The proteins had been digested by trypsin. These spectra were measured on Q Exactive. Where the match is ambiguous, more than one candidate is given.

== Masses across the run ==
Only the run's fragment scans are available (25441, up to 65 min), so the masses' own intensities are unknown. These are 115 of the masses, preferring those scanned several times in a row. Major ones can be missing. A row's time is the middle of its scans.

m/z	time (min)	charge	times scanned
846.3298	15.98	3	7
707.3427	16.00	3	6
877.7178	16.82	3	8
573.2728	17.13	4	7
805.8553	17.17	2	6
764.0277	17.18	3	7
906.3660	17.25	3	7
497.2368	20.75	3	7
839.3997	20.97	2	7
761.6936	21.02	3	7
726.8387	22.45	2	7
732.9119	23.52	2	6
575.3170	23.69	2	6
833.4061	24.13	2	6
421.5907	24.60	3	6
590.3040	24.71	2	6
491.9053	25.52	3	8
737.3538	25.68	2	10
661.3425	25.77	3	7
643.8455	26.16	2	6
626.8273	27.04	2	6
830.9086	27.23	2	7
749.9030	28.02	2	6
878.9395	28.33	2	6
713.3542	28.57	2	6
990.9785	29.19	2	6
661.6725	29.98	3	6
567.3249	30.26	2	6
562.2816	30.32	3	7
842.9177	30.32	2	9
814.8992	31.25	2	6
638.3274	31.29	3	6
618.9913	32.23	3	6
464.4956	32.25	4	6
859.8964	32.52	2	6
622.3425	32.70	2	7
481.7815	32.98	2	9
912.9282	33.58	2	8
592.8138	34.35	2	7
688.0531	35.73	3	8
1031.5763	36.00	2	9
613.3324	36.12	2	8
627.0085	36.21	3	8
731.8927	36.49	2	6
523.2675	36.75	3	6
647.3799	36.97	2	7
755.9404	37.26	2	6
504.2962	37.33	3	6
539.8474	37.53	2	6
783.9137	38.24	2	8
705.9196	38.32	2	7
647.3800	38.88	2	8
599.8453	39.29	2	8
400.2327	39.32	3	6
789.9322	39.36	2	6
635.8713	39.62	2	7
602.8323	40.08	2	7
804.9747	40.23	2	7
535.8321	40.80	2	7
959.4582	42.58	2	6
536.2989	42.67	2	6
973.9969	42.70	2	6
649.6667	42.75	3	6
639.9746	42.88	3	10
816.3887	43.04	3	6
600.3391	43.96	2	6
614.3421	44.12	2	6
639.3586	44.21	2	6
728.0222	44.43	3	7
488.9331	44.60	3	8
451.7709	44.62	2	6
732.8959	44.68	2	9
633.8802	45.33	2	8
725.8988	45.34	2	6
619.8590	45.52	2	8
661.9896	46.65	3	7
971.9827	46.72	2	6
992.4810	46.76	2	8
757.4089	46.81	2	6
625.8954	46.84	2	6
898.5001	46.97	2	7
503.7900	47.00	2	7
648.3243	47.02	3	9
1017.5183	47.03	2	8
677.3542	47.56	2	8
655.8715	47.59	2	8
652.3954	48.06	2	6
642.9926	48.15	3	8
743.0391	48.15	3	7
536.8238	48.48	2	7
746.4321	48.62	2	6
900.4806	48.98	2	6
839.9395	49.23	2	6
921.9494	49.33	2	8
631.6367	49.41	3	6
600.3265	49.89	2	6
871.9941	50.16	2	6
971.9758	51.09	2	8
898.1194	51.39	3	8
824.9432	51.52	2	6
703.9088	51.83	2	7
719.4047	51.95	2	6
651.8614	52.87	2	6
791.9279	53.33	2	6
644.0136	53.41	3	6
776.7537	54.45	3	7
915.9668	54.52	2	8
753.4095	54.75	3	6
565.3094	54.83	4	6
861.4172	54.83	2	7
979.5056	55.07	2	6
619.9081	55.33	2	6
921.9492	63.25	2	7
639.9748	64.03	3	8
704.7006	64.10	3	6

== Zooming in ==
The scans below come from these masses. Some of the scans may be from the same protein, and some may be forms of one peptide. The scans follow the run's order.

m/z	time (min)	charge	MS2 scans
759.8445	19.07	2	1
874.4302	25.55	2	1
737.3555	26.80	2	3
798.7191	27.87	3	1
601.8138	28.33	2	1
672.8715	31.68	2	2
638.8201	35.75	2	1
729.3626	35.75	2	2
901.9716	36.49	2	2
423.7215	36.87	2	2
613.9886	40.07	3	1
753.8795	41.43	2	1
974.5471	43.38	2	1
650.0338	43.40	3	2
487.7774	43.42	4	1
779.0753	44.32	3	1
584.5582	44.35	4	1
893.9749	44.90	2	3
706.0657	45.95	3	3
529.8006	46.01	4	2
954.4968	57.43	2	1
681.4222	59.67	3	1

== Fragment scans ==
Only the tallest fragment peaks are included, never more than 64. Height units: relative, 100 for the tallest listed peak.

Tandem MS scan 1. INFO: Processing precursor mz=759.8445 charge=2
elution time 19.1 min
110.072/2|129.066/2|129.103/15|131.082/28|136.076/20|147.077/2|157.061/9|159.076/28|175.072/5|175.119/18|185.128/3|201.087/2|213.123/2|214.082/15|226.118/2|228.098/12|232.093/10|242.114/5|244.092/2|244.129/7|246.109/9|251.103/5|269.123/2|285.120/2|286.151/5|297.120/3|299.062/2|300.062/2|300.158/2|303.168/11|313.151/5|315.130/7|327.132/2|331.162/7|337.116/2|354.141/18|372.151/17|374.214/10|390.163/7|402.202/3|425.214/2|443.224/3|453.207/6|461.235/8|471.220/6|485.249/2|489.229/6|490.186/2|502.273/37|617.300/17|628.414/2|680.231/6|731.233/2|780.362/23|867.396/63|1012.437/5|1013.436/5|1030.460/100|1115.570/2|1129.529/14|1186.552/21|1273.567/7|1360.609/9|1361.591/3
What each peak is:
| m/z | ion |
|---|---|
| 131.082 | a2 |
| 136.076 | imm(Y) |
| 147.077 | int SS-CO |
| 157.061 | int SS-H2O |
| 159.076 | b2 |
| 175.072 | int SS |
| 175.119 | y1 |
| 214.082 | int SSG-H2O |
| 226.118 | int SGV-H2O |
| 228.098 | b3-H2O |
| 232.093 | int SSG |
| 244.092 | int DQ |
| 244.129 | int SGV |
| 246.109 | b3 |
| 251.103 | int YS |
| 286.151 | y2-NH3 |
| 315.130 | b4-H2O |
| 331.162 | int SSGV |
| 372.151 | b5-H2O |
| 374.214 | y3 |
| 390.163 | b5 |
| 461.235 | a6 |
| 471.220 | b6-H2O |
| 485.249 | y4-NH3 |
| 489.229 | b6 |
| 502.273 | y4 |
| 617.300 | y5 |
| 780.362 | y6 |
| 867.396 | y7 |
| 1013.436 | y8-NH3 |
| 1030.460 | y8 |
| 1129.529 | y9 |
| 1186.552 | y10 |
| 1360.609 | y12 |
Shortlist:
- SASSGVYSYDQAQR [0.99]

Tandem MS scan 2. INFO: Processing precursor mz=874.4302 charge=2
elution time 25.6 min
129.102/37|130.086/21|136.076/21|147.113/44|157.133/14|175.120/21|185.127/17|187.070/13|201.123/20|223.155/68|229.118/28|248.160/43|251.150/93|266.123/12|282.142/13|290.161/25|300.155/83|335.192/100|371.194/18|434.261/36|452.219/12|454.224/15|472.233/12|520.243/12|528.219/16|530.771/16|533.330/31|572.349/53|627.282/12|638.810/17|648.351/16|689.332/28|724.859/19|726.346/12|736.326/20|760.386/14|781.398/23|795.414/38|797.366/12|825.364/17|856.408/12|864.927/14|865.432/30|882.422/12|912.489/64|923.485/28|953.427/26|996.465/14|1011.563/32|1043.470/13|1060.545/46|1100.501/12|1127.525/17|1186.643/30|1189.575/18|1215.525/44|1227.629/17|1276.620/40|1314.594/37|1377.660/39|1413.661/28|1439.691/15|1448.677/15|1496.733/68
What each peak is:
| m/z | ion |
|---|---|
| 129.102 | y1-H2O |
| 130.086 | y1-NH3 |
| 147.113 | y1 |
| 157.133 | int LA-CO |
| 185.127 | int LA |
| 187.070 | b2 |
| 201.123 | int DL-CO |
| 229.118 | int DL |
| 248.160 | y2 |
| 266.123 | int HQ |
| 282.142 | b3-H2O |
| 300.155 | b3 |
| 335.192 | y3 |
| 371.194 | b4 |
| 434.261 | y4 |
| 454.224 | b5-H2O |
| 472.233 | b5 |
| 528.219 | int HQFD |
| 530.771 | y9^2+ |
| 533.330 | y5 |
| 638.810 | y11^2+ |
| 648.351 | y6 |
| 689.332 | y12^2+ |
| 724.859 | y13^2+ |
| 781.398 | y14^2+ |
| 795.414 | y7 |
| 825.364 | b8 |
| 865.432 | p-H2O^2+ |
| 923.485 | y8 |
| 953.427 | b9 |
| 1060.545 | y9 |
| 1100.501 | b10 |
| 1189.575 | y10 |
| 1215.525 | b11 |
| 1276.620 | y11 |
| 1314.594 | b12 |
| 1377.660 | y12 |
| 1413.661 | b13 |
| 1448.677 | y13 |
Shortlist:
- ADLATSEHQFDVVSTK [0.99]

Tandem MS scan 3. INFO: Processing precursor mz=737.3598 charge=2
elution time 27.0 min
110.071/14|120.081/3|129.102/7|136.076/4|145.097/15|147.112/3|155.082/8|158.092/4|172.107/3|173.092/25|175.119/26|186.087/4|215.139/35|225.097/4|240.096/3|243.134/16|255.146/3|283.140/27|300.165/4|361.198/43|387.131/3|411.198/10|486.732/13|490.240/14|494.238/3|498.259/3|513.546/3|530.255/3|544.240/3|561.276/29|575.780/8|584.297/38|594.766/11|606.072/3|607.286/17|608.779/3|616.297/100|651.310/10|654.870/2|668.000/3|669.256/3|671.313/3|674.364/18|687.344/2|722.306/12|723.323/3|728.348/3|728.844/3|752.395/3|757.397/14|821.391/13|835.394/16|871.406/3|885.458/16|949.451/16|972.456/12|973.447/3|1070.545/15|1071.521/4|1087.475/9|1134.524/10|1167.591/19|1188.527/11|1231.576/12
What each peak is:
| m/z | ion |
|---|---|
| 155.082 | int PG |
| 158.092 | y1-NH3 |
| 175.119 | y1 |
| 186.087 | int GQ |
| 215.139 | a2 |
| 243.134 | b2 |
| 283.140 | int PGQ |
| 361.198 | y2 |
| 411.198 | y6^2+ |
| 490.240 | y3 |
| 530.255 | y8-H2O^2+ |
| 561.276 | y4 |
| 584.297 | y10-CH4SO^2+ |
| 607.286 | y10-H2O^2+ |
| 616.297 | y10^2+ |
| 671.313 | int PGQQM[Oxidation]I |
| 674.364 | y5 |
| 728.348 | p-H2O^2+ |
| 728.844 | p-NH3^2+ |
| 757.397 | y6-CH4SO |
| 821.391 | y6 |
| 885.458 | y7-CH4SO |
| 949.451 | y7 |
| 1134.524 | y9 |
| 1167.591 | y10-CH4SO |
| 1231.576 | y10 |
Shortlist:
- IEPGQQM[Oxidation]IAEWR [0.99]
Further peaks fit a co-eluting peptide: TALTDHLDTMAER [z=2] - b2 173.092, y6 722.306, b7 752.395, y7 835.394, y8 972.456, y9 1087.475, y10 1188.527

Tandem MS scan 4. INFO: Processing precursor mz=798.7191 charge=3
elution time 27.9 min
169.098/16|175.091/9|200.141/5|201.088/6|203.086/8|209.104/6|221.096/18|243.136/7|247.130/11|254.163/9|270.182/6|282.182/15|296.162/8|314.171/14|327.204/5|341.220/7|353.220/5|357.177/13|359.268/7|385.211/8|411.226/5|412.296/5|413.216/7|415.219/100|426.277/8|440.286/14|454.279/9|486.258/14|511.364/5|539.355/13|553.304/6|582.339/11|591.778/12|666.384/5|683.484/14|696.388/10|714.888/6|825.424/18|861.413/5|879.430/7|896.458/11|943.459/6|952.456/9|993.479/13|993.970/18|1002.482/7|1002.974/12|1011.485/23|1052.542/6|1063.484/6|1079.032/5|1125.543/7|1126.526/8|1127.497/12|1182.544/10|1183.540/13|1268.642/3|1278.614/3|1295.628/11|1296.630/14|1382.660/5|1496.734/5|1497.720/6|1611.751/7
What each peak is:
| m/z | ion |
|---|---|
| 203.086 | y2-H2O |
| 221.096 | y2 |
| 254.163 | b2 |
| 413.216 | b7^2+ |
| 454.279 | b4 |
| 582.339 | b5 |
| 591.778 | b11^2+ |
| 696.388 | b6 |
| 825.424 | b7 |
| 861.413 | b16-H2O^2+ |
| 879.430 | b8-NH3 |
| 896.458 | b8 |
| 993.479 | b9-H2O |
| 993.970 | b18-NH3^2+ |
| 1002.482 | b18^2+ |
| 1011.485 | b9 |
| 1079.032 | b20-NH3^2+ |
| 1125.543 | b10 |
| 1182.544 | b11 |
| 1183.540 | b11 iso1 |
| 1278.614 | b12-NH3 |
| 1295.628 | b12 |
| 1296.630 | b12 iso1 |
| 1382.660 | b13 |
| 1496.734 | b14 |
| 1611.751 | b15 |
Shortlist:
- RPSIQNEADNGLSNDKYTVAMA [0.99]

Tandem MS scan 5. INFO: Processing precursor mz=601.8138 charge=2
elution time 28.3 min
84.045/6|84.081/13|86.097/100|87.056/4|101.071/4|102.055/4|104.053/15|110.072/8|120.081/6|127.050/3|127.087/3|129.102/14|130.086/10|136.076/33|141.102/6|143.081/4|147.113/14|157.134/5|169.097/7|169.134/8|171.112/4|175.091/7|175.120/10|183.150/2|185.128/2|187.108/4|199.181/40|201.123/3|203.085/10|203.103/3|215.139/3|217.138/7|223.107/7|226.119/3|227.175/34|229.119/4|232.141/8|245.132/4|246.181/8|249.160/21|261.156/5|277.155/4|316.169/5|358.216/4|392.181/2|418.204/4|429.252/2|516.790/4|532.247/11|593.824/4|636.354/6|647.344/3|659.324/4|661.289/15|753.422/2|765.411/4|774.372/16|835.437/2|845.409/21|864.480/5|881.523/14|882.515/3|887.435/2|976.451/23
What each peak is:
| m/z | ion |
|---|---|
| 84.045 | imm(E-H2O) |
| 86.097 | imm(L/I) |
| 87.056 | imm(N) |
| 102.055 | imm(E) |
| 104.053 | imm(M) |
| 157.134 | int AL-CO |
| 175.091 | int MA-CO |
| 175.120 | y1 |
| 185.128 | int AL |
| 199.181 | a2 |
| 203.085 | int MA |
| 217.138 | int LM-CO |
| 227.175 | b2 |
| 232.141 | y2 |
| 245.132 | int LM |
| 316.169 | int LMA |
| 358.216 | b3 |
| 418.204 | y4 |
| 429.252 | b4 |
| 532.247 | y5 |
| 661.289 | y6 |
| 774.372 | y7 |
| 845.409 | y8 |
| 976.451 | y9 |
Shortlist:
- LLMALENGEGR [0.99]

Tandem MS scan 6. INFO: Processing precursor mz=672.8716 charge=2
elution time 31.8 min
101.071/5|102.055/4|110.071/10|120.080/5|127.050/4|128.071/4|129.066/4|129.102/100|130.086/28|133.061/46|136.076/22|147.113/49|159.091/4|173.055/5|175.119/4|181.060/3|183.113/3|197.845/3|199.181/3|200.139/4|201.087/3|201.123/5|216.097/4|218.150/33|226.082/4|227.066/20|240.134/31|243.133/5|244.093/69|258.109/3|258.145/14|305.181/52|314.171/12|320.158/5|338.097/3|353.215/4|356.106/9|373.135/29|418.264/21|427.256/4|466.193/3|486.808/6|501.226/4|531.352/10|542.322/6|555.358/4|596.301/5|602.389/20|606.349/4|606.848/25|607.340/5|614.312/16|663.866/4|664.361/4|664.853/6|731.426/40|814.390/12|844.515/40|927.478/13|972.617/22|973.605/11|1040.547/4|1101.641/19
What each peak is:
| m/z | ion |
|---|---|
| 101.071 | imm(Q) |
| 102.055 | imm(E) |
| 129.102 | y1-H2O |
| 130.086 | y1-NH3 |
| 147.113 | y1 |
| 200.139 | y2-H2O |
| 201.087 | int EA |
| 201.123 | y2-NH3 |
| 216.097 | a2 |
| 218.150 | y2 |
| 226.082 | b2-H2O |
| 227.066 | b2-NH3 |
| 240.134 | int EK-H2O |
| 243.133 | int LE |
| 244.093 | b2 |
| 258.109 | int QE |
| 258.145 | int EK |
| 305.181 | y3 |
| 314.171 | int LEA |
| 356.106 | b3-NH3 |
| 373.135 | b3 |
| 418.264 | y4 |
| 427.256 | int LEAL |
| 486.808 | y9^2+ |
| 501.226 | b4 |
| 531.352 | y5 |
| 542.322 | y10-H2O^2+ |
| 596.301 | b5-H2O |
| 602.389 | y6 |
| 606.349 | y11-H2O^2+ |
| 606.848 | y11-NH3^2+ |
| 614.312 | b5 |
| 663.866 | p-H2O^2+ |
| 664.361 | p-NH3^2+ |
| 731.426 | y7 |
| 814.390 | b7 |
| 844.515 | y8 |
| 927.478 | b8 |
| 972.617 | y9 |
| 1040.547 | b9 |
| 1101.641 | y10 |
Shortlist:
- DQEKLEALLSAK [0.99]

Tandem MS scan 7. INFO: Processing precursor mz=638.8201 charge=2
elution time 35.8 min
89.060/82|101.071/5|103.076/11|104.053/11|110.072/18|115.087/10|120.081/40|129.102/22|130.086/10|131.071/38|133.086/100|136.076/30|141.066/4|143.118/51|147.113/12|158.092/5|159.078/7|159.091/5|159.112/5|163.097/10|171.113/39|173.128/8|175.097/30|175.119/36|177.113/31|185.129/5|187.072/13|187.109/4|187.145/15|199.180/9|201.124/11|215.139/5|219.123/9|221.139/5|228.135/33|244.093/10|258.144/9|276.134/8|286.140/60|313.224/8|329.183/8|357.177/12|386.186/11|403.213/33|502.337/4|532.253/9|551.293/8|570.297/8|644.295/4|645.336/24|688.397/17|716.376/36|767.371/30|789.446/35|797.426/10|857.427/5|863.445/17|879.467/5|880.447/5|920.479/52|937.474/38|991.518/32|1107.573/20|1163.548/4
What each peak is:
| m/z | ion |
|---|---|
| 104.053 | imm(M) |
| 120.081 | imm(F) |
| 143.118 | a2 |
| 158.092 | y1-NH3 |
| 171.113 | b2 |
| 175.119 | y1 |
| 244.093 | int GDA |
| 258.144 | a3 |
| 276.134 | int AGF |
| 286.140 | b3 |
| 329.183 | a4 |
| 357.177 | b4 |
| 386.186 | y3-NH3 |
| 403.213 | y3 |
| 532.253 | y4 |
| 645.336 | y5 |
| 716.376 | y6 |
| 863.445 | y7 |
| 1163.548 | y11 |
Shortlist:
- LGDAGFALEPMR [0.99]

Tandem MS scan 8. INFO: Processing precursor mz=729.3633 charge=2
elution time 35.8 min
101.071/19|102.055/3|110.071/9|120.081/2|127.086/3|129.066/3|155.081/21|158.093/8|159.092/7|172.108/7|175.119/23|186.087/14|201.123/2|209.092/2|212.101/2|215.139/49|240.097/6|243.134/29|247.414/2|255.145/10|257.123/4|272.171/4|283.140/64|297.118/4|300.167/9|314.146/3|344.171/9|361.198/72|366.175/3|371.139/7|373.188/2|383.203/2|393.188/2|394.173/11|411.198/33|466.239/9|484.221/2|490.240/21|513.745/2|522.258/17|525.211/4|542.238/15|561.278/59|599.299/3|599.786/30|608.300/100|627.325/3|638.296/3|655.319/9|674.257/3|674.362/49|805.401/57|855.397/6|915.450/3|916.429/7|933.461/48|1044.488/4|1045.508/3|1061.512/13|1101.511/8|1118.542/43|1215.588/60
Compared with scan 3, the neutral mass is about 15.99 Da lighter. The peaks in common include that scan's b2, y1, y2, y3, y4 and y5. Moved by the same mass, divided by the ion's charge: that scan's y6 to 805.401, y7 to 933.461, y9 to 1118.542, y10 to 1215.588, y10^2+ to 608.300.
What each peak is:
| m/z | ion |
|---|---|
| 101.071 | imm(Q) |
| 102.055 | imm(E) |
| 127.086 | int PG-CO |
| 155.081 | int PG |
| 158.093 | y1-NH3 |
| 159.092 | imm(W) |
| 175.119 | y1 |
| 186.087 | int GQ |
| 215.139 | a2 |
| 243.134 | b2 |
| 257.123 | int QQ |
| 283.140 | int PGQ |
| 314.146 | int GQQ |
| 344.171 | y2-NH3 |
| 361.198 | y2 |
| 373.188 | int QMI |
| 411.198 | int PGQQ |
| 490.240 | y3 |
| 522.258 | y8-H2O^2+ |
| 542.238 | int PGQQM |
| 561.278 | y4 |
| 599.299 | y10-H2O^2+ |
| 599.786 | y10-NH3^2+ |
| 608.300 | y10^2+ |
| 655.319 | int PGQQMI |
| 674.362 | y5 |
| 805.401 | y6 |
| 915.450 | y7-H2O |
| 916.429 | y7-NH3 |
| 933.461 | y7 |
| 1044.488 | y8-NH3 |
| 1061.512 | y8 |
| 1101.511 | y9-NH3 |
| 1118.542 | y9 |
| 1215.588 | y10 |
Shortlist:
- IEPGQQMIAEWR [0.99]

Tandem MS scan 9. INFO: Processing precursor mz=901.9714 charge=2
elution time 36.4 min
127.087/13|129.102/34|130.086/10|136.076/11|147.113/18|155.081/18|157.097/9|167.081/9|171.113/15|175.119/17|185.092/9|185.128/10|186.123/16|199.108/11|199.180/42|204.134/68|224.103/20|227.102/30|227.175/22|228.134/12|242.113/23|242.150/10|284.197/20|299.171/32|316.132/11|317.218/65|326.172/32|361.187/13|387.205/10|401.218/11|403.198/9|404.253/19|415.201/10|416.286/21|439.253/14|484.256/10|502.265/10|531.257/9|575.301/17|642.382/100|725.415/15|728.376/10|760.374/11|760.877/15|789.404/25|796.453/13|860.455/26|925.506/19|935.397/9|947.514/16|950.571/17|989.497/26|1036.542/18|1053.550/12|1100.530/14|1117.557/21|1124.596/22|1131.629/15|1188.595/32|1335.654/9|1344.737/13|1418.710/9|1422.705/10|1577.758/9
What each peak is:
| m/z | ion |
|---|---|
| 127.087 | int GP-CO |
| 129.102 | y1-H2O |
| 130.086 | y1-NH3 |
| 147.113 | y1 |
| 155.081 | int GP |
| 157.097 | int PS-CO |
| 167.081 | int PS-H2O |
| 171.113 | int LG |
| 185.092 | int PS |
| 186.123 | y2-H2O |
| 199.108 | int PE-CO |
| 199.180 | a2 |
| 204.134 | y2 |
| 224.103 | int GPS-H2O |
| 227.102 | int PE |
| 227.175 | b2 |
| 242.113 | int GPS |
| 284.197 | b3 |
| 316.132 | int AM[Oxidation]P |
| 317.218 | y3 |
| 326.172 | int PEV |
| 403.198 | int PSFA |
| 416.286 | y4 |
| 439.253 | int PEVI |
| 531.257 | int PSFAQ |
| 642.382 | y6 |
| 725.415 | y7-CH4SO |
| 728.376 | y14-CH4SO^2+ |
| 760.374 | y14^2+ |
| 760.877 | y14^2+ iso1 |
| 796.453 | y8-CH4SO |
| 860.455 | y8 |
| 989.497 | y9 |
| 1053.550 | y10-CH4SO |
| 1100.530 | y10-NH3 |
| 1117.557 | y10 |
| 1124.596 | y11-CH4SO |
| 1188.595 | y11 |
| 1335.654 | y12 |
| 1422.705 | y13 |
Shortlist:
- ILGPSFAQEAM[Oxidation]PEVIGK [0.99]

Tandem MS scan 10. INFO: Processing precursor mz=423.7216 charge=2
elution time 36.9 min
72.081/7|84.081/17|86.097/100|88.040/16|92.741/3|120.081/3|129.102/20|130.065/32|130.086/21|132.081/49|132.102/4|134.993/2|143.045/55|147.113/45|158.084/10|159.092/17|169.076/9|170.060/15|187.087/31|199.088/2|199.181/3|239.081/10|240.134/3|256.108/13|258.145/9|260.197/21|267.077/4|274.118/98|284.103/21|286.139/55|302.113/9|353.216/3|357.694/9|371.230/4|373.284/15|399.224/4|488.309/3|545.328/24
What each peak is:
| m/z | ion |
|---|---|
| 84.081 | imm(K-NH3) |
| 86.097 | imm(L/I) |
| 88.040 | a1 |
| 129.102 | y1-H2O |
| 130.086 | y1-NH3 |
| 147.113 | y1 |
| 159.092 | imm(W) |
| 260.197 | y2 |
| 274.118 | a2 |
| 284.103 | b2-H2O |
| 286.139 | int GDL |
| 302.113 | b2 |
| 357.694 | y6-NH3^2+ |
| 373.284 | y3 |
| 399.224 | int GDLI |
| 488.309 | y4 |
| 545.328 | y5 |
Shortlist:
- DWGDLIK [0.99]

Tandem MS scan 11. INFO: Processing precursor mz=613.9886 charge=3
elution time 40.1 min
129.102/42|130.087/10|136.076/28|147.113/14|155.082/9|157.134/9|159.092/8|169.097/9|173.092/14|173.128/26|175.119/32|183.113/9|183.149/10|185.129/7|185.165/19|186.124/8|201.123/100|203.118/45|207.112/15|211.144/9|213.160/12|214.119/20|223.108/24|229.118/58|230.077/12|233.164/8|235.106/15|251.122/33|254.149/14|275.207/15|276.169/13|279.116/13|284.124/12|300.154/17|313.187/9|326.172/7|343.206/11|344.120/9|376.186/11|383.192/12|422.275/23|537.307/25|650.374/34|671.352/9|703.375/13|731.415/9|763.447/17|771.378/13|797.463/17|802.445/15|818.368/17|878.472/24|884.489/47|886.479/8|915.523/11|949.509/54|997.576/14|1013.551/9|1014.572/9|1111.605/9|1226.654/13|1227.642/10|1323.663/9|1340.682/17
What each peak is:
| m/z | ion |
|---|---|
| 129.102 | y1-H2O |
| 130.087 | y1-NH3 |
| 147.113 | y1 |
| 275.207 | y2 |
| 422.275 | y3 |
| 537.307 | y4 |
| 797.463 | y6 |
| 884.489 | y7 |
| 997.576 | y8 |
| 1111.605 | y9 |
| 1226.654 | y10 |
| 1323.663 | y11-NH3 |
| 1340.682 | y11 |
Shortlist:
- VDATINDNLSFLDFKK [0.99]

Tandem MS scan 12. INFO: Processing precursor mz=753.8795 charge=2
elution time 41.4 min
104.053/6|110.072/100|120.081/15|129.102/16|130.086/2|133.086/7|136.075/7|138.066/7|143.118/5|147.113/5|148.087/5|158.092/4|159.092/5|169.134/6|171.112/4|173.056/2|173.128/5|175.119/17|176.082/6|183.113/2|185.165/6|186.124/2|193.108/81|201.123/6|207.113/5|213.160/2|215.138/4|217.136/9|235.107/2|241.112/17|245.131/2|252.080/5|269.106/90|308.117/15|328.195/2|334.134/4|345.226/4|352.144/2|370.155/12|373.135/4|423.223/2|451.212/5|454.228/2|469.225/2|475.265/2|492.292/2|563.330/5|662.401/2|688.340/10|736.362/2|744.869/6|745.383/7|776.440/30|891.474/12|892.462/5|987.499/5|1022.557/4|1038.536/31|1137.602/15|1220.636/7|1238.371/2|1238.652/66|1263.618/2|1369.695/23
What each peak is:
| m/z | ion |
|---|---|
| 104.053 | imm(M) |
| 110.072 | imm(H) |
| 120.081 | imm(F) |
| 143.118 | int VA-CO |
| 158.092 | y1-NH3 |
| 171.112 | int VA |
| 173.128 | int TV-CO |
| 175.119 | y1 |
| 183.113 | int TV-H2O |
| 201.123 | int TV |
| 241.112 | a2 |
| 269.106 | b2 |
| 328.195 | y3-NH3 |
| 345.226 | y3 |
| 352.144 | b3-H2O |
| 370.155 | b3 |
| 451.212 | b4-H2O |
| 469.225 | b4 |
| 475.265 | y4-NH3 |
| 492.292 | y4 |
| 563.330 | y5 |
| 662.401 | y6 |
| 744.869 | p-H2O^2+ |
| 776.440 | y7 |
| 891.474 | y8 |
| 1038.536 | y9 |
| 1137.602 | y10 |
| 1220.636 | y11-H2O |
| 1238.652 | y11 |
| 1369.695 | y12 |
Shortlist:
- HMTVFDNVAFGLR [0.99]

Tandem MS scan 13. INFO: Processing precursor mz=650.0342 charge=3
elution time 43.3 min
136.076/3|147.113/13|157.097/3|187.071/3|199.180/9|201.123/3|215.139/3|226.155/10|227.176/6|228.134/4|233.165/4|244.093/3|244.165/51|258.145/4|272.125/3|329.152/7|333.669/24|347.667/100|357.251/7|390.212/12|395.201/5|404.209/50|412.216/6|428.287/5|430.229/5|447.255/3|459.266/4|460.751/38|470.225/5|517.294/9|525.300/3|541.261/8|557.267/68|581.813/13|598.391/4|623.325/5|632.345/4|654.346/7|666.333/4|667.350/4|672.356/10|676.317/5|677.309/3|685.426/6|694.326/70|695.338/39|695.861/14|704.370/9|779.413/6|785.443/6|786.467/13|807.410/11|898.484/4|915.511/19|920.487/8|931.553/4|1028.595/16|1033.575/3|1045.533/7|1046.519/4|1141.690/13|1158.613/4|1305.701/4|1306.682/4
What each peak is:
| m/z | ion |
|---|---|
| 147.113 | y1 |
| 199.180 | int IL-CO |
| 226.155 | y2-H2O |
| 227.176 | int IL |
| 244.165 | y2 |
| 258.145 | int SGL |
| 329.152 | b3 |
| 347.667 | b6^2+ |
| 357.251 | y3 |
| 395.201 | b7-H2O^2+ |
| 404.209 | b7^2+ |
| 428.287 | y4 |
| 460.751 | b8^2+ |
| 517.294 | b9^2+ |
| 557.267 | b5 |
| 581.813 | b10^2+ |
| 598.391 | y6 |
| 623.325 | b11-H2O^2+ |
| 632.345 | b11^2+ |
| 666.333 | a6 |
| 667.350 | b12-NH3^2+ |
| 676.317 | b6-H2O |
| 677.309 | b6-NH3 |
| 685.426 | y7 |
| 694.326 | b6 |
| 695.861 | b13-NH3^2+ |
| 704.370 | b13^2+ |
| 779.413 | a7 |
| 786.467 | y8 |
| 807.410 | b7 |
| 898.484 | y9-NH3 |
| 915.511 | y9 |
| 920.487 | b8 |
| 1028.595 | y10 |
| 1033.575 | b9 |
| 1141.690 | y11 |
Shortlist:
- RGDLDHILIETSGLALPK [0.99]

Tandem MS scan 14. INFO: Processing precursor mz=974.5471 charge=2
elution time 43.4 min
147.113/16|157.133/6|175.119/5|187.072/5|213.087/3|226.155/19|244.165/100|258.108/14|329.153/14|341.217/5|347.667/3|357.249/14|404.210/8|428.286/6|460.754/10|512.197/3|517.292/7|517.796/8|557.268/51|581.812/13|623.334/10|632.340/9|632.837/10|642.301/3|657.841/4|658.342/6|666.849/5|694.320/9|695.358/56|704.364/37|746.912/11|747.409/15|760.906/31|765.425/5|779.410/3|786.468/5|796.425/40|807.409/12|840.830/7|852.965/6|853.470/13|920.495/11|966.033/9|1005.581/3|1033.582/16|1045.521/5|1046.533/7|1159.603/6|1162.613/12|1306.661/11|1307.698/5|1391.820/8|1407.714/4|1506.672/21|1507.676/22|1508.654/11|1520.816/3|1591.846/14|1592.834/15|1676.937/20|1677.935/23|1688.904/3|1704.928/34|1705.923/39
Same neutral mass as scan 13, in a different charge state and at about the same time. Shared peaks include scan 13's b10^2+, b11^2+, b13^2+, y1, y2, y3, y4 and y8.
What each peak is:
| m/z | ion |
|---|---|
| 147.113 | y1 |
| 226.155 | y2-H2O |
| 244.165 | y2 |
| 329.153 | b3 |
| 357.249 | y3 |
| 428.286 | y4 |
| 517.292 | b9^2+ |
| 517.796 | b9^2+ iso1 |
| 557.268 | b5 |
| 581.812 | b10^2+ |
| 623.334 | b11-H2O^2+ |
| 632.340 | b11^2+ |
| 632.837 | b11^2+ iso1 |
| 666.849 | b12-H2O^2+ |
| 694.320 | b6 |
| 695.358 | b13-H2O^2+ |
| 704.364 | b13^2+ |
| 760.906 | b14^2+ |
| 779.410 | a7 |
| 786.468 | y8 |
| 796.425 | b15^2+ |
| 807.409 | b7 |
| 852.965 | b16^2+ |
| 920.495 | b8 |
| 966.033 | p-NH3^2+ |
| 1005.581 | a9 |
| 1033.582 | b9 |
| 1162.613 | b10 |
| 1391.820 | y13 |
| 1407.714 | b13 |
| 1520.816 | b14 |
| 1591.846 | b15 |
| 1676.937 | a16 |
| 1677.935 | a16 iso1 |
| 1704.928 | b16 |
| 1705.923 | b16 iso1 |
Shortlist:
- RGDLDHILIETSGLALPK [0.99]

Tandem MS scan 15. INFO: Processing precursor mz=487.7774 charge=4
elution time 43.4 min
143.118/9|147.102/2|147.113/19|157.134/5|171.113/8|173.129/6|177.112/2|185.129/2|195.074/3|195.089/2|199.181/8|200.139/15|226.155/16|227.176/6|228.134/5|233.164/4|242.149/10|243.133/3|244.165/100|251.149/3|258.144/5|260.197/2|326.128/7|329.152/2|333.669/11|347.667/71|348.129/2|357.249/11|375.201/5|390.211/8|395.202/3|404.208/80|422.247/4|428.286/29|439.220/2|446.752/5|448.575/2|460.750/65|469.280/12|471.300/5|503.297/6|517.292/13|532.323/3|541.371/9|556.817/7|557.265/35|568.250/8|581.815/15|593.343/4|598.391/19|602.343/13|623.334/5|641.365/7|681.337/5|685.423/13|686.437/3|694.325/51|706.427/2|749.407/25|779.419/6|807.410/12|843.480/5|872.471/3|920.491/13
Same neutral mass as scan 13, in a different charge state and at about the same time. The peaks in common include scan 13's b9^2+, b10^2+, y1, y2, y3, y4, y6 and y7.
What each peak is:
| m/z | ion |
|---|---|
| 143.118 | int GL-CO |
| 147.113 | y1 |
| 157.134 | int LA-CO |
| 171.113 | int GL |
| 185.129 | int LA |
| 199.181 | int IL-CO |
| 226.155 | y2-H2O |
| 227.176 | int IL |
| 242.149 | int GLA |
| 243.133 | int IE |
| 244.165 | y2 |
| 251.149 | int HI |
| 258.144 | int SGL |
| 347.667 | b6^2+ |
| 357.249 | y3 |
| 395.202 | b7-H2O^2+ |
| 404.208 | b7^2+ |
| 428.286 | y4 |
| 460.750 | b8^2+ |
| 517.292 | b9^2+ |
| 541.371 | y5 |
| 557.265 | b5 |
| 581.815 | b10^2+ |
| 598.391 | y6 |
| 623.334 | b11-H2O^2+ |
| 685.423 | y7 |
| 694.325 | b6 |
| 779.419 | a7 |
| 807.410 | b7 |
| 920.491 | b8 |
Shortlist:
- RGDLDHILIETSGLALPK [0.99]

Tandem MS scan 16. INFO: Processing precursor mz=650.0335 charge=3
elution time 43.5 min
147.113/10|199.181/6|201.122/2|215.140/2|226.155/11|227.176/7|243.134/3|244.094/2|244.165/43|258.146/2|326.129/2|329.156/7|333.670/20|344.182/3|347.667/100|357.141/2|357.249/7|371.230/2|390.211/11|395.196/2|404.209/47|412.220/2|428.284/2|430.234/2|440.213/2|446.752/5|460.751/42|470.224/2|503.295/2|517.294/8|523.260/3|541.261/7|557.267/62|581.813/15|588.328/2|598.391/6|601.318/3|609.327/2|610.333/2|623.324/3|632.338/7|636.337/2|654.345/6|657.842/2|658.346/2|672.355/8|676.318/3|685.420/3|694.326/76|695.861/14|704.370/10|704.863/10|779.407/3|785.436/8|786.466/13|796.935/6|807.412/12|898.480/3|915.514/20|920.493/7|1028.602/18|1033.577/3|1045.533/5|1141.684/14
Same neutral mass as scan 14, at another charge and at about the same time. Shared peaks include scan 14's b10^2+, b11^2+, b13^2+, y1, y2, y3, y4 and y8.
What each peak is:
| m/z | ion |
|---|---|
| 147.113 | y1 |
| 199.181 | int IL-CO |
| 215.140 | int IE-CO |
| 226.155 | y2-H2O |
| 227.176 | int IL |
| 243.134 | int IE |
| 244.165 | y2 |
| 258.146 | int SGL |
| 329.156 | b3 |
| 344.182 | int IET |
| 347.667 | b6^2+ |
| 357.249 | y3 |
| 404.209 | b7^2+ |
| 428.284 | y4 |
| 460.751 | b8^2+ |
| 517.294 | b9^2+ |
| 557.267 | b5 |
| 581.813 | b10^2+ |
| 598.391 | y6 |
| 632.338 | b11^2+ |
| 676.318 | b6-H2O |
| 685.420 | y7 |
| 694.326 | b6 |
| 704.370 | b13^2+ |
| 786.466 | y8 |
| 807.412 | b7 |
| 898.480 | y9-NH3 |
| 915.514 | y9 |
| 920.493 | b8 |
| 1028.602 | y10 |
| 1033.577 | b9 |
| 1141.684 | y11 |
Shortlist:
- RGDLDHILIETSGLALPK [0.99]

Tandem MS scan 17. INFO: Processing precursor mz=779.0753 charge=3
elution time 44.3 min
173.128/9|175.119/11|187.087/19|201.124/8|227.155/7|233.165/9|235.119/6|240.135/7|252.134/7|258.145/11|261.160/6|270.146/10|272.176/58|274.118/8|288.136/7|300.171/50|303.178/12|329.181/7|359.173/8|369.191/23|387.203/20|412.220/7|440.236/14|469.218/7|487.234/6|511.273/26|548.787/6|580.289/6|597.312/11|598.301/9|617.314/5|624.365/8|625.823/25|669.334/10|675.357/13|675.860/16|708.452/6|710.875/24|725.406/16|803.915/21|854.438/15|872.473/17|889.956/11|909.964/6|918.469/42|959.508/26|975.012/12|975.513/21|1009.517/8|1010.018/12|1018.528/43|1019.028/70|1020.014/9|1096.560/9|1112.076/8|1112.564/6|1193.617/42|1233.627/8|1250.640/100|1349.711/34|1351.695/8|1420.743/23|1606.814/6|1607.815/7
What each peak is: no assignments
Shortlist: not identified

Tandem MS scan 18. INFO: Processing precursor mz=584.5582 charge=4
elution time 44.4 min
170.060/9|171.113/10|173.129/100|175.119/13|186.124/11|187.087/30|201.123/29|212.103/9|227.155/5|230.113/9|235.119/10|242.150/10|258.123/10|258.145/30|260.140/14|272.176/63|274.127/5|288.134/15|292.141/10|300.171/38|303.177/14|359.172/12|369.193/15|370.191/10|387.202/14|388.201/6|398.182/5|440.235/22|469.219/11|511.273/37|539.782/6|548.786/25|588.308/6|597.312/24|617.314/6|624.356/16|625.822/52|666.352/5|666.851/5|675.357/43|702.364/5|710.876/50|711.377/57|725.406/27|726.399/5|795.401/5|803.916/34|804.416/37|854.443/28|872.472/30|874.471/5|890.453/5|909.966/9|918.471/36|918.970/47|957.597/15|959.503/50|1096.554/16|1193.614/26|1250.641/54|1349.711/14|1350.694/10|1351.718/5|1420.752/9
What each peak is: no assignments
Shortlist: unidentified

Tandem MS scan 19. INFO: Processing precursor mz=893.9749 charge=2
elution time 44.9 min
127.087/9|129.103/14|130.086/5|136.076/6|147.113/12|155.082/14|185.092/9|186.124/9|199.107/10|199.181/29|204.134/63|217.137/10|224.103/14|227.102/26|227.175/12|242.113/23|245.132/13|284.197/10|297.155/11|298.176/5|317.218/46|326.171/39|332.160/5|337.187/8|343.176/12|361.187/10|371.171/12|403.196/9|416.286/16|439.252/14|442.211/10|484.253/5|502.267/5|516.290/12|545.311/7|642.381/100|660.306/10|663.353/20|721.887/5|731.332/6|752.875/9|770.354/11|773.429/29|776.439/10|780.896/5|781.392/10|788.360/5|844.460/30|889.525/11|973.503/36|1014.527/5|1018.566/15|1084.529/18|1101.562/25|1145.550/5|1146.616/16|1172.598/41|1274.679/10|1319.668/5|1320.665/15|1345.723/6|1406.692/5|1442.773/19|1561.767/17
Against scan 9, the neutral mass is about 15.99 Da lighter. The peaks in common include scan 9's b2, b3, y1, y2, y3, y4 and y6. Moved by the same mass: that scan's y8 to 844.460, y9 to 973.503, y10 to 1101.562, y11 to 1172.598, y12 to 1319.668.
What each peak is:
| m/z | ion |
|---|---|
| 127.087 | int GP-CO |
| 129.103 | y1-H2O |
| 130.086 | y1-NH3 |
| 147.113 | y1 |
| 155.082 | int GP |
| 185.092 | int PS |
| 186.124 | y2-H2O |
| 199.107 | int PE-CO |
| 199.181 | a2 |
| 204.134 | y2 |
| 224.103 | int GPS-H2O |
| 227.102 | int PE |
| 227.175 | b2 |
| 242.113 | int GPS |
| 284.197 | b3 |
| 317.218 | y3 |
| 326.171 | int PEV |
| 332.160 | int PSF |
| 403.196 | int PSFA |
| 416.286 | y4 |
| 439.252 | int PEVI |
| 642.381 | y6 |
| 773.429 | y7 |
| 780.896 | y15^2+ |
| 844.460 | y8 |
| 973.503 | y9 |
| 1014.527 | b10 |
| 1084.529 | y10-NH3 |
| 1101.562 | y10 |
| 1172.598 | y11 |
| 1319.668 | y12 |
| 1406.692 | y13 |
Shortlist:
- ILGPSFAQEAMPEVIGK [0.99]

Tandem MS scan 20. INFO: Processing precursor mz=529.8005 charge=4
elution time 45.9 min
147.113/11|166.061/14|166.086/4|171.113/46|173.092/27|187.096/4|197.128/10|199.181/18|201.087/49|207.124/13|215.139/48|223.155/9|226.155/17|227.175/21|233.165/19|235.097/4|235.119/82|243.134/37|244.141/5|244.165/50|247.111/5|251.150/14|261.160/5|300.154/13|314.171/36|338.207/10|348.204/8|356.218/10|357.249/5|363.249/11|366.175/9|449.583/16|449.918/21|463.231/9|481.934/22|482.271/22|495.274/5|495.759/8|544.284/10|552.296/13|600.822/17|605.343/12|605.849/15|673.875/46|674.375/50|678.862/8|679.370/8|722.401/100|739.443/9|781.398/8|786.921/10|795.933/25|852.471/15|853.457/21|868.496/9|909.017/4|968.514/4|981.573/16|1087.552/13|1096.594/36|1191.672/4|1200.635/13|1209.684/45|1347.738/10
What each peak is:
| m/z | ion |
|---|---|
| 147.113 | y1 |
| 171.113 | b2 |
| 226.155 | y2-H2O |
| 244.165 | y2 |
| 300.154 | b3 |
| 314.171 | int AEL |
| 338.207 | int ELL-H2O |
| 348.204 | int PHL |
| 356.218 | int ELL |
| 357.249 | y3 |
| 366.175 | int HLD |
| 449.583 | y11^3+ |
| 449.918 | y11^3+ iso1 |
| 463.231 | int PHLD |
| 481.934 | y12^3+ |
| 482.271 | y12^3+ iso1 |
| 495.274 | int LFPH |
| 605.343 | y10^2+ |
| 605.849 | y10^2+ iso1 |
| 673.875 | y11^2+ |
| 674.375 | y11^2+ iso1 |
| 722.401 | y12^2+ |
| 739.443 | y6 |
| 786.921 | y13-H2O^2+ |
| 795.933 | y13^2+ |
| 852.471 | y14^2+ |
| 868.496 | y7 |
| 909.017 | y15^2+ |
| 981.573 | y8 |
| 1096.594 | y9 |
| 1191.672 | y10-H2O |
| 1209.684 | y10 |
Shortlist:
- VAELLFPHLDIERPELPK [0.99]

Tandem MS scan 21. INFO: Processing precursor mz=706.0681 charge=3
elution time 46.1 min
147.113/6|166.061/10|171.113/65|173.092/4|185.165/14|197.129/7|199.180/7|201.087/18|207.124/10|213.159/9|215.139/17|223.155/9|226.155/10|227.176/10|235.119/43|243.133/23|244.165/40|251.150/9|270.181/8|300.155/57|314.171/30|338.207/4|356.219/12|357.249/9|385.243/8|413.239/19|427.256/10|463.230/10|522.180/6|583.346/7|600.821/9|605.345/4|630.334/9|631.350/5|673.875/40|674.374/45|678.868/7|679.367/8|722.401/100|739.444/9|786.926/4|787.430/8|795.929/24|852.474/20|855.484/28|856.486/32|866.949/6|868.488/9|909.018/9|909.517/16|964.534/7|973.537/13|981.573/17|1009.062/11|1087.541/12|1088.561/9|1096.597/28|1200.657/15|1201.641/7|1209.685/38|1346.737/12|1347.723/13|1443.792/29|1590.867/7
Same neutral mass as scan 20, at another charge and at about the same time. The peaks in common include that scan's y9, y10, y10^2+, y11^2+, y12^2+, y13^2+, y14^2+ and y15^2+.
What each peak is:
| m/z | ion |
|---|---|
| 147.113 | y1 |
| 171.113 | b2 |
| 173.092 | int AE-CO |
| 199.180 | int LL-CO |
| 201.087 | int AE |
| 207.124 | int PH-CO |
| 215.139 | int EL-CO |
| 223.155 | int HL-CO |
| 226.155 | y2-H2O |
| 227.176 | int LL |
| 235.119 | int PH |
| 243.133 | int EL |
| 244.165 | y2 |
| 251.150 | int HL |
| 300.155 | b3 |
| 314.171 | int AEL |
| 338.207 | int ELL-H2O |
| 356.219 | int ELL |
| 357.249 | y3 |
| 385.243 | a4 |
| 413.239 | b4 |
| 427.256 | int AELL |
| 463.230 | int PHLD |
| 583.346 | y5 |
| 605.345 | y10^2+ |
| 673.875 | y11^2+ |
| 674.374 | y11^2+ iso1 |
| 722.401 | y12^2+ |
| 739.444 | y6 |
| 786.926 | y13-H2O^2+ |
| 795.929 | y13^2+ |
| 852.474 | y14^2+ |
| 868.488 | y7 |
| 909.018 | y15^2+ |
| 909.517 | y15^2+ iso1 |
| 973.537 | y16^2+ |
| 981.573 | y8 |
| 1009.062 | y17^2+ |
| 1096.597 | y9 |
| 1209.685 | y10 |
| 1346.737 | y11 |
| 1443.792 | y12 |
| 1590.867 | y13 |
Shortlist:
- VAELLFPHLDIERPELPK [0.99]

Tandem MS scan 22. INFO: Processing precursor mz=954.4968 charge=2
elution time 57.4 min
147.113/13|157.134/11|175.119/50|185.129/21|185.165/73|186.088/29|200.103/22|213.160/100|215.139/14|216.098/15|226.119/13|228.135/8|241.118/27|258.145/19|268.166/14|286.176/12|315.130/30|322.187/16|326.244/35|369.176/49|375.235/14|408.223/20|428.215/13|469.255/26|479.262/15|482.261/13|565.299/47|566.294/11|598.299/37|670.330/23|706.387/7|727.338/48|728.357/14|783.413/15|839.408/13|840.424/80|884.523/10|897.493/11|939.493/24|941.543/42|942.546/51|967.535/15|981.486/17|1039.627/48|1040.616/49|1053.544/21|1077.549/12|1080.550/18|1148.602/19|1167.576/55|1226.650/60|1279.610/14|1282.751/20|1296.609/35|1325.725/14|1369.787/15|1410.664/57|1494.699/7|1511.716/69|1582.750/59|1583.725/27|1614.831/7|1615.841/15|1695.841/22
What each peak is:
| m/z | ion |
|---|---|
| 157.134 | int LA-CO |
| 175.119 | y1 |
| 185.129 | int LA |
| 185.165 | a2 |
| 213.160 | b2 |
| 216.098 | int TN |
| 268.166 | int LAT-H2O |
| 286.176 | int LAT |
| 322.187 | y2 |
| 326.244 | b3 |
| 469.255 | y3 |
| 598.299 | y4 |
| 727.338 | y5 |
| 839.408 | y14-H2O^2+ |
| 840.424 | y6 |
| 939.493 | y7 |
| 1053.544 | y8 |
| 1167.576 | y9 |
| 1410.664 | y11 |
| 1494.699 | y12-NH3 |
| 1511.716 | y12 |
| 1582.750 | y13 |
| 1695.841 | y14 |
Shortlist:
- LVLATNENNVLEEFFR [0.99]
Further peaks fit a co-eluting peptide: NAELMSLAEIEGGIAGFGK [z=2] - y1 147.113, b2 186.088, b3 315.130, y4 408.223, b4 428.215, y5 479.262, y8 706.387, y12 1148.602

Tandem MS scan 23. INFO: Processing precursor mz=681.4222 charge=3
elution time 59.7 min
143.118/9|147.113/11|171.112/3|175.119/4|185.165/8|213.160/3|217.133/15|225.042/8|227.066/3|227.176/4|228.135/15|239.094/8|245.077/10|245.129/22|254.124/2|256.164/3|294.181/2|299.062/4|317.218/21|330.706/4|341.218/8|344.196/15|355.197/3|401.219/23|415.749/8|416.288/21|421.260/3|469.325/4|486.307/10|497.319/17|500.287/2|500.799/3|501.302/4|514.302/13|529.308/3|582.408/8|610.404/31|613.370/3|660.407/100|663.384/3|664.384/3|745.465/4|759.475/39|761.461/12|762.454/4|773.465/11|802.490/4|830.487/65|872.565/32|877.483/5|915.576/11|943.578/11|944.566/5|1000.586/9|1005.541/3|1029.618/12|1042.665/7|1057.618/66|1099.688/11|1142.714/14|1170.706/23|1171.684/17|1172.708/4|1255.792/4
What each peak is:
| m/z | ion |
|---|---|
| 143.118 | int GL-CO |
| 147.113 | y1 |
| 171.112 | int GL |
| 185.165 | int LV-CO |
| 213.160 | int LV |
| 217.133 | int PF-CO |
| 227.176 | int LL |
| 228.135 | int NL |
| 245.129 | int PF |
| 254.124 | b2-NH3 |
| 317.218 | y3 |
| 330.706 | y6^2+ |
| 341.218 | int NLL |
| 344.196 | int VPF |
| 401.219 | int PFVG |
| 415.749 | b7^2+ |
| 416.288 | y4 |
| 469.325 | a4 |
| 497.319 | b4 |
| 500.799 | b9^2+ |
| 514.302 | int PFVGI |
| 529.308 | b10^2+ |
| 582.408 | a5 |
| 610.404 | b5 |
| 660.407 | y6 |
| 759.475 | y7 |
| 773.465 | b6 |
| 802.490 | a7 |
| 830.487 | b7 |
| 872.565 | y8 |
| 915.576 | a8 |
| 943.578 | b8 |
| 1000.586 | b9 |
| 1029.618 | a10 |
| 1042.665 | y10 |
| 1057.618 | b10 |
| 1099.688 | y11 |
| 1170.706 | b11 |
Shortlist:
- RNLLIYGLGGILVPFVGIK [0.99]

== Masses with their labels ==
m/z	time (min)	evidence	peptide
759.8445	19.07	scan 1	SASSGVYSYDQAQR
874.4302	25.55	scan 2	ADLATSEHQFDVVSTK
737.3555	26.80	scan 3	IEPGQQM[Oxidation]IAEWR
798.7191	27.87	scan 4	RPSIQNEADNGLSNDKYTVAMA
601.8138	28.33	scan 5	LLMALENGEGR
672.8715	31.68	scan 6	DQEKLEALLSAK
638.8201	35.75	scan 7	LGDAGFALEPMR
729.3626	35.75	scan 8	IEPGQQMIAEWR
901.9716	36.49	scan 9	ILGPSFAQEAM[Oxidation]PEVIGK
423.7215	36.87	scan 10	DWGDLIK
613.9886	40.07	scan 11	VDATINDNLSFLDFKK
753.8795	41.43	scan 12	HMTVFDNVAFGLR
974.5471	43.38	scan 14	RGDLDHILIETSGLALPK
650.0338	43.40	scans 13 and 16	RGDLDHILIETSGLALPK
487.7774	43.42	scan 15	RGDLDHILIETSGLALPK
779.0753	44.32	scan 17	unassigned
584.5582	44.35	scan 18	unassigned
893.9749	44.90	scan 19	ILGPSFAQEAMPEVIGK
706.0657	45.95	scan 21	VAELLFPHLDIERPELPK
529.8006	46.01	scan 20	VAELLFPHLDIERPELPK
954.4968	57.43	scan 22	LVLATNENNVLEEFFR
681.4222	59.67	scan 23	RNLLIYGLGGILVPFVGIK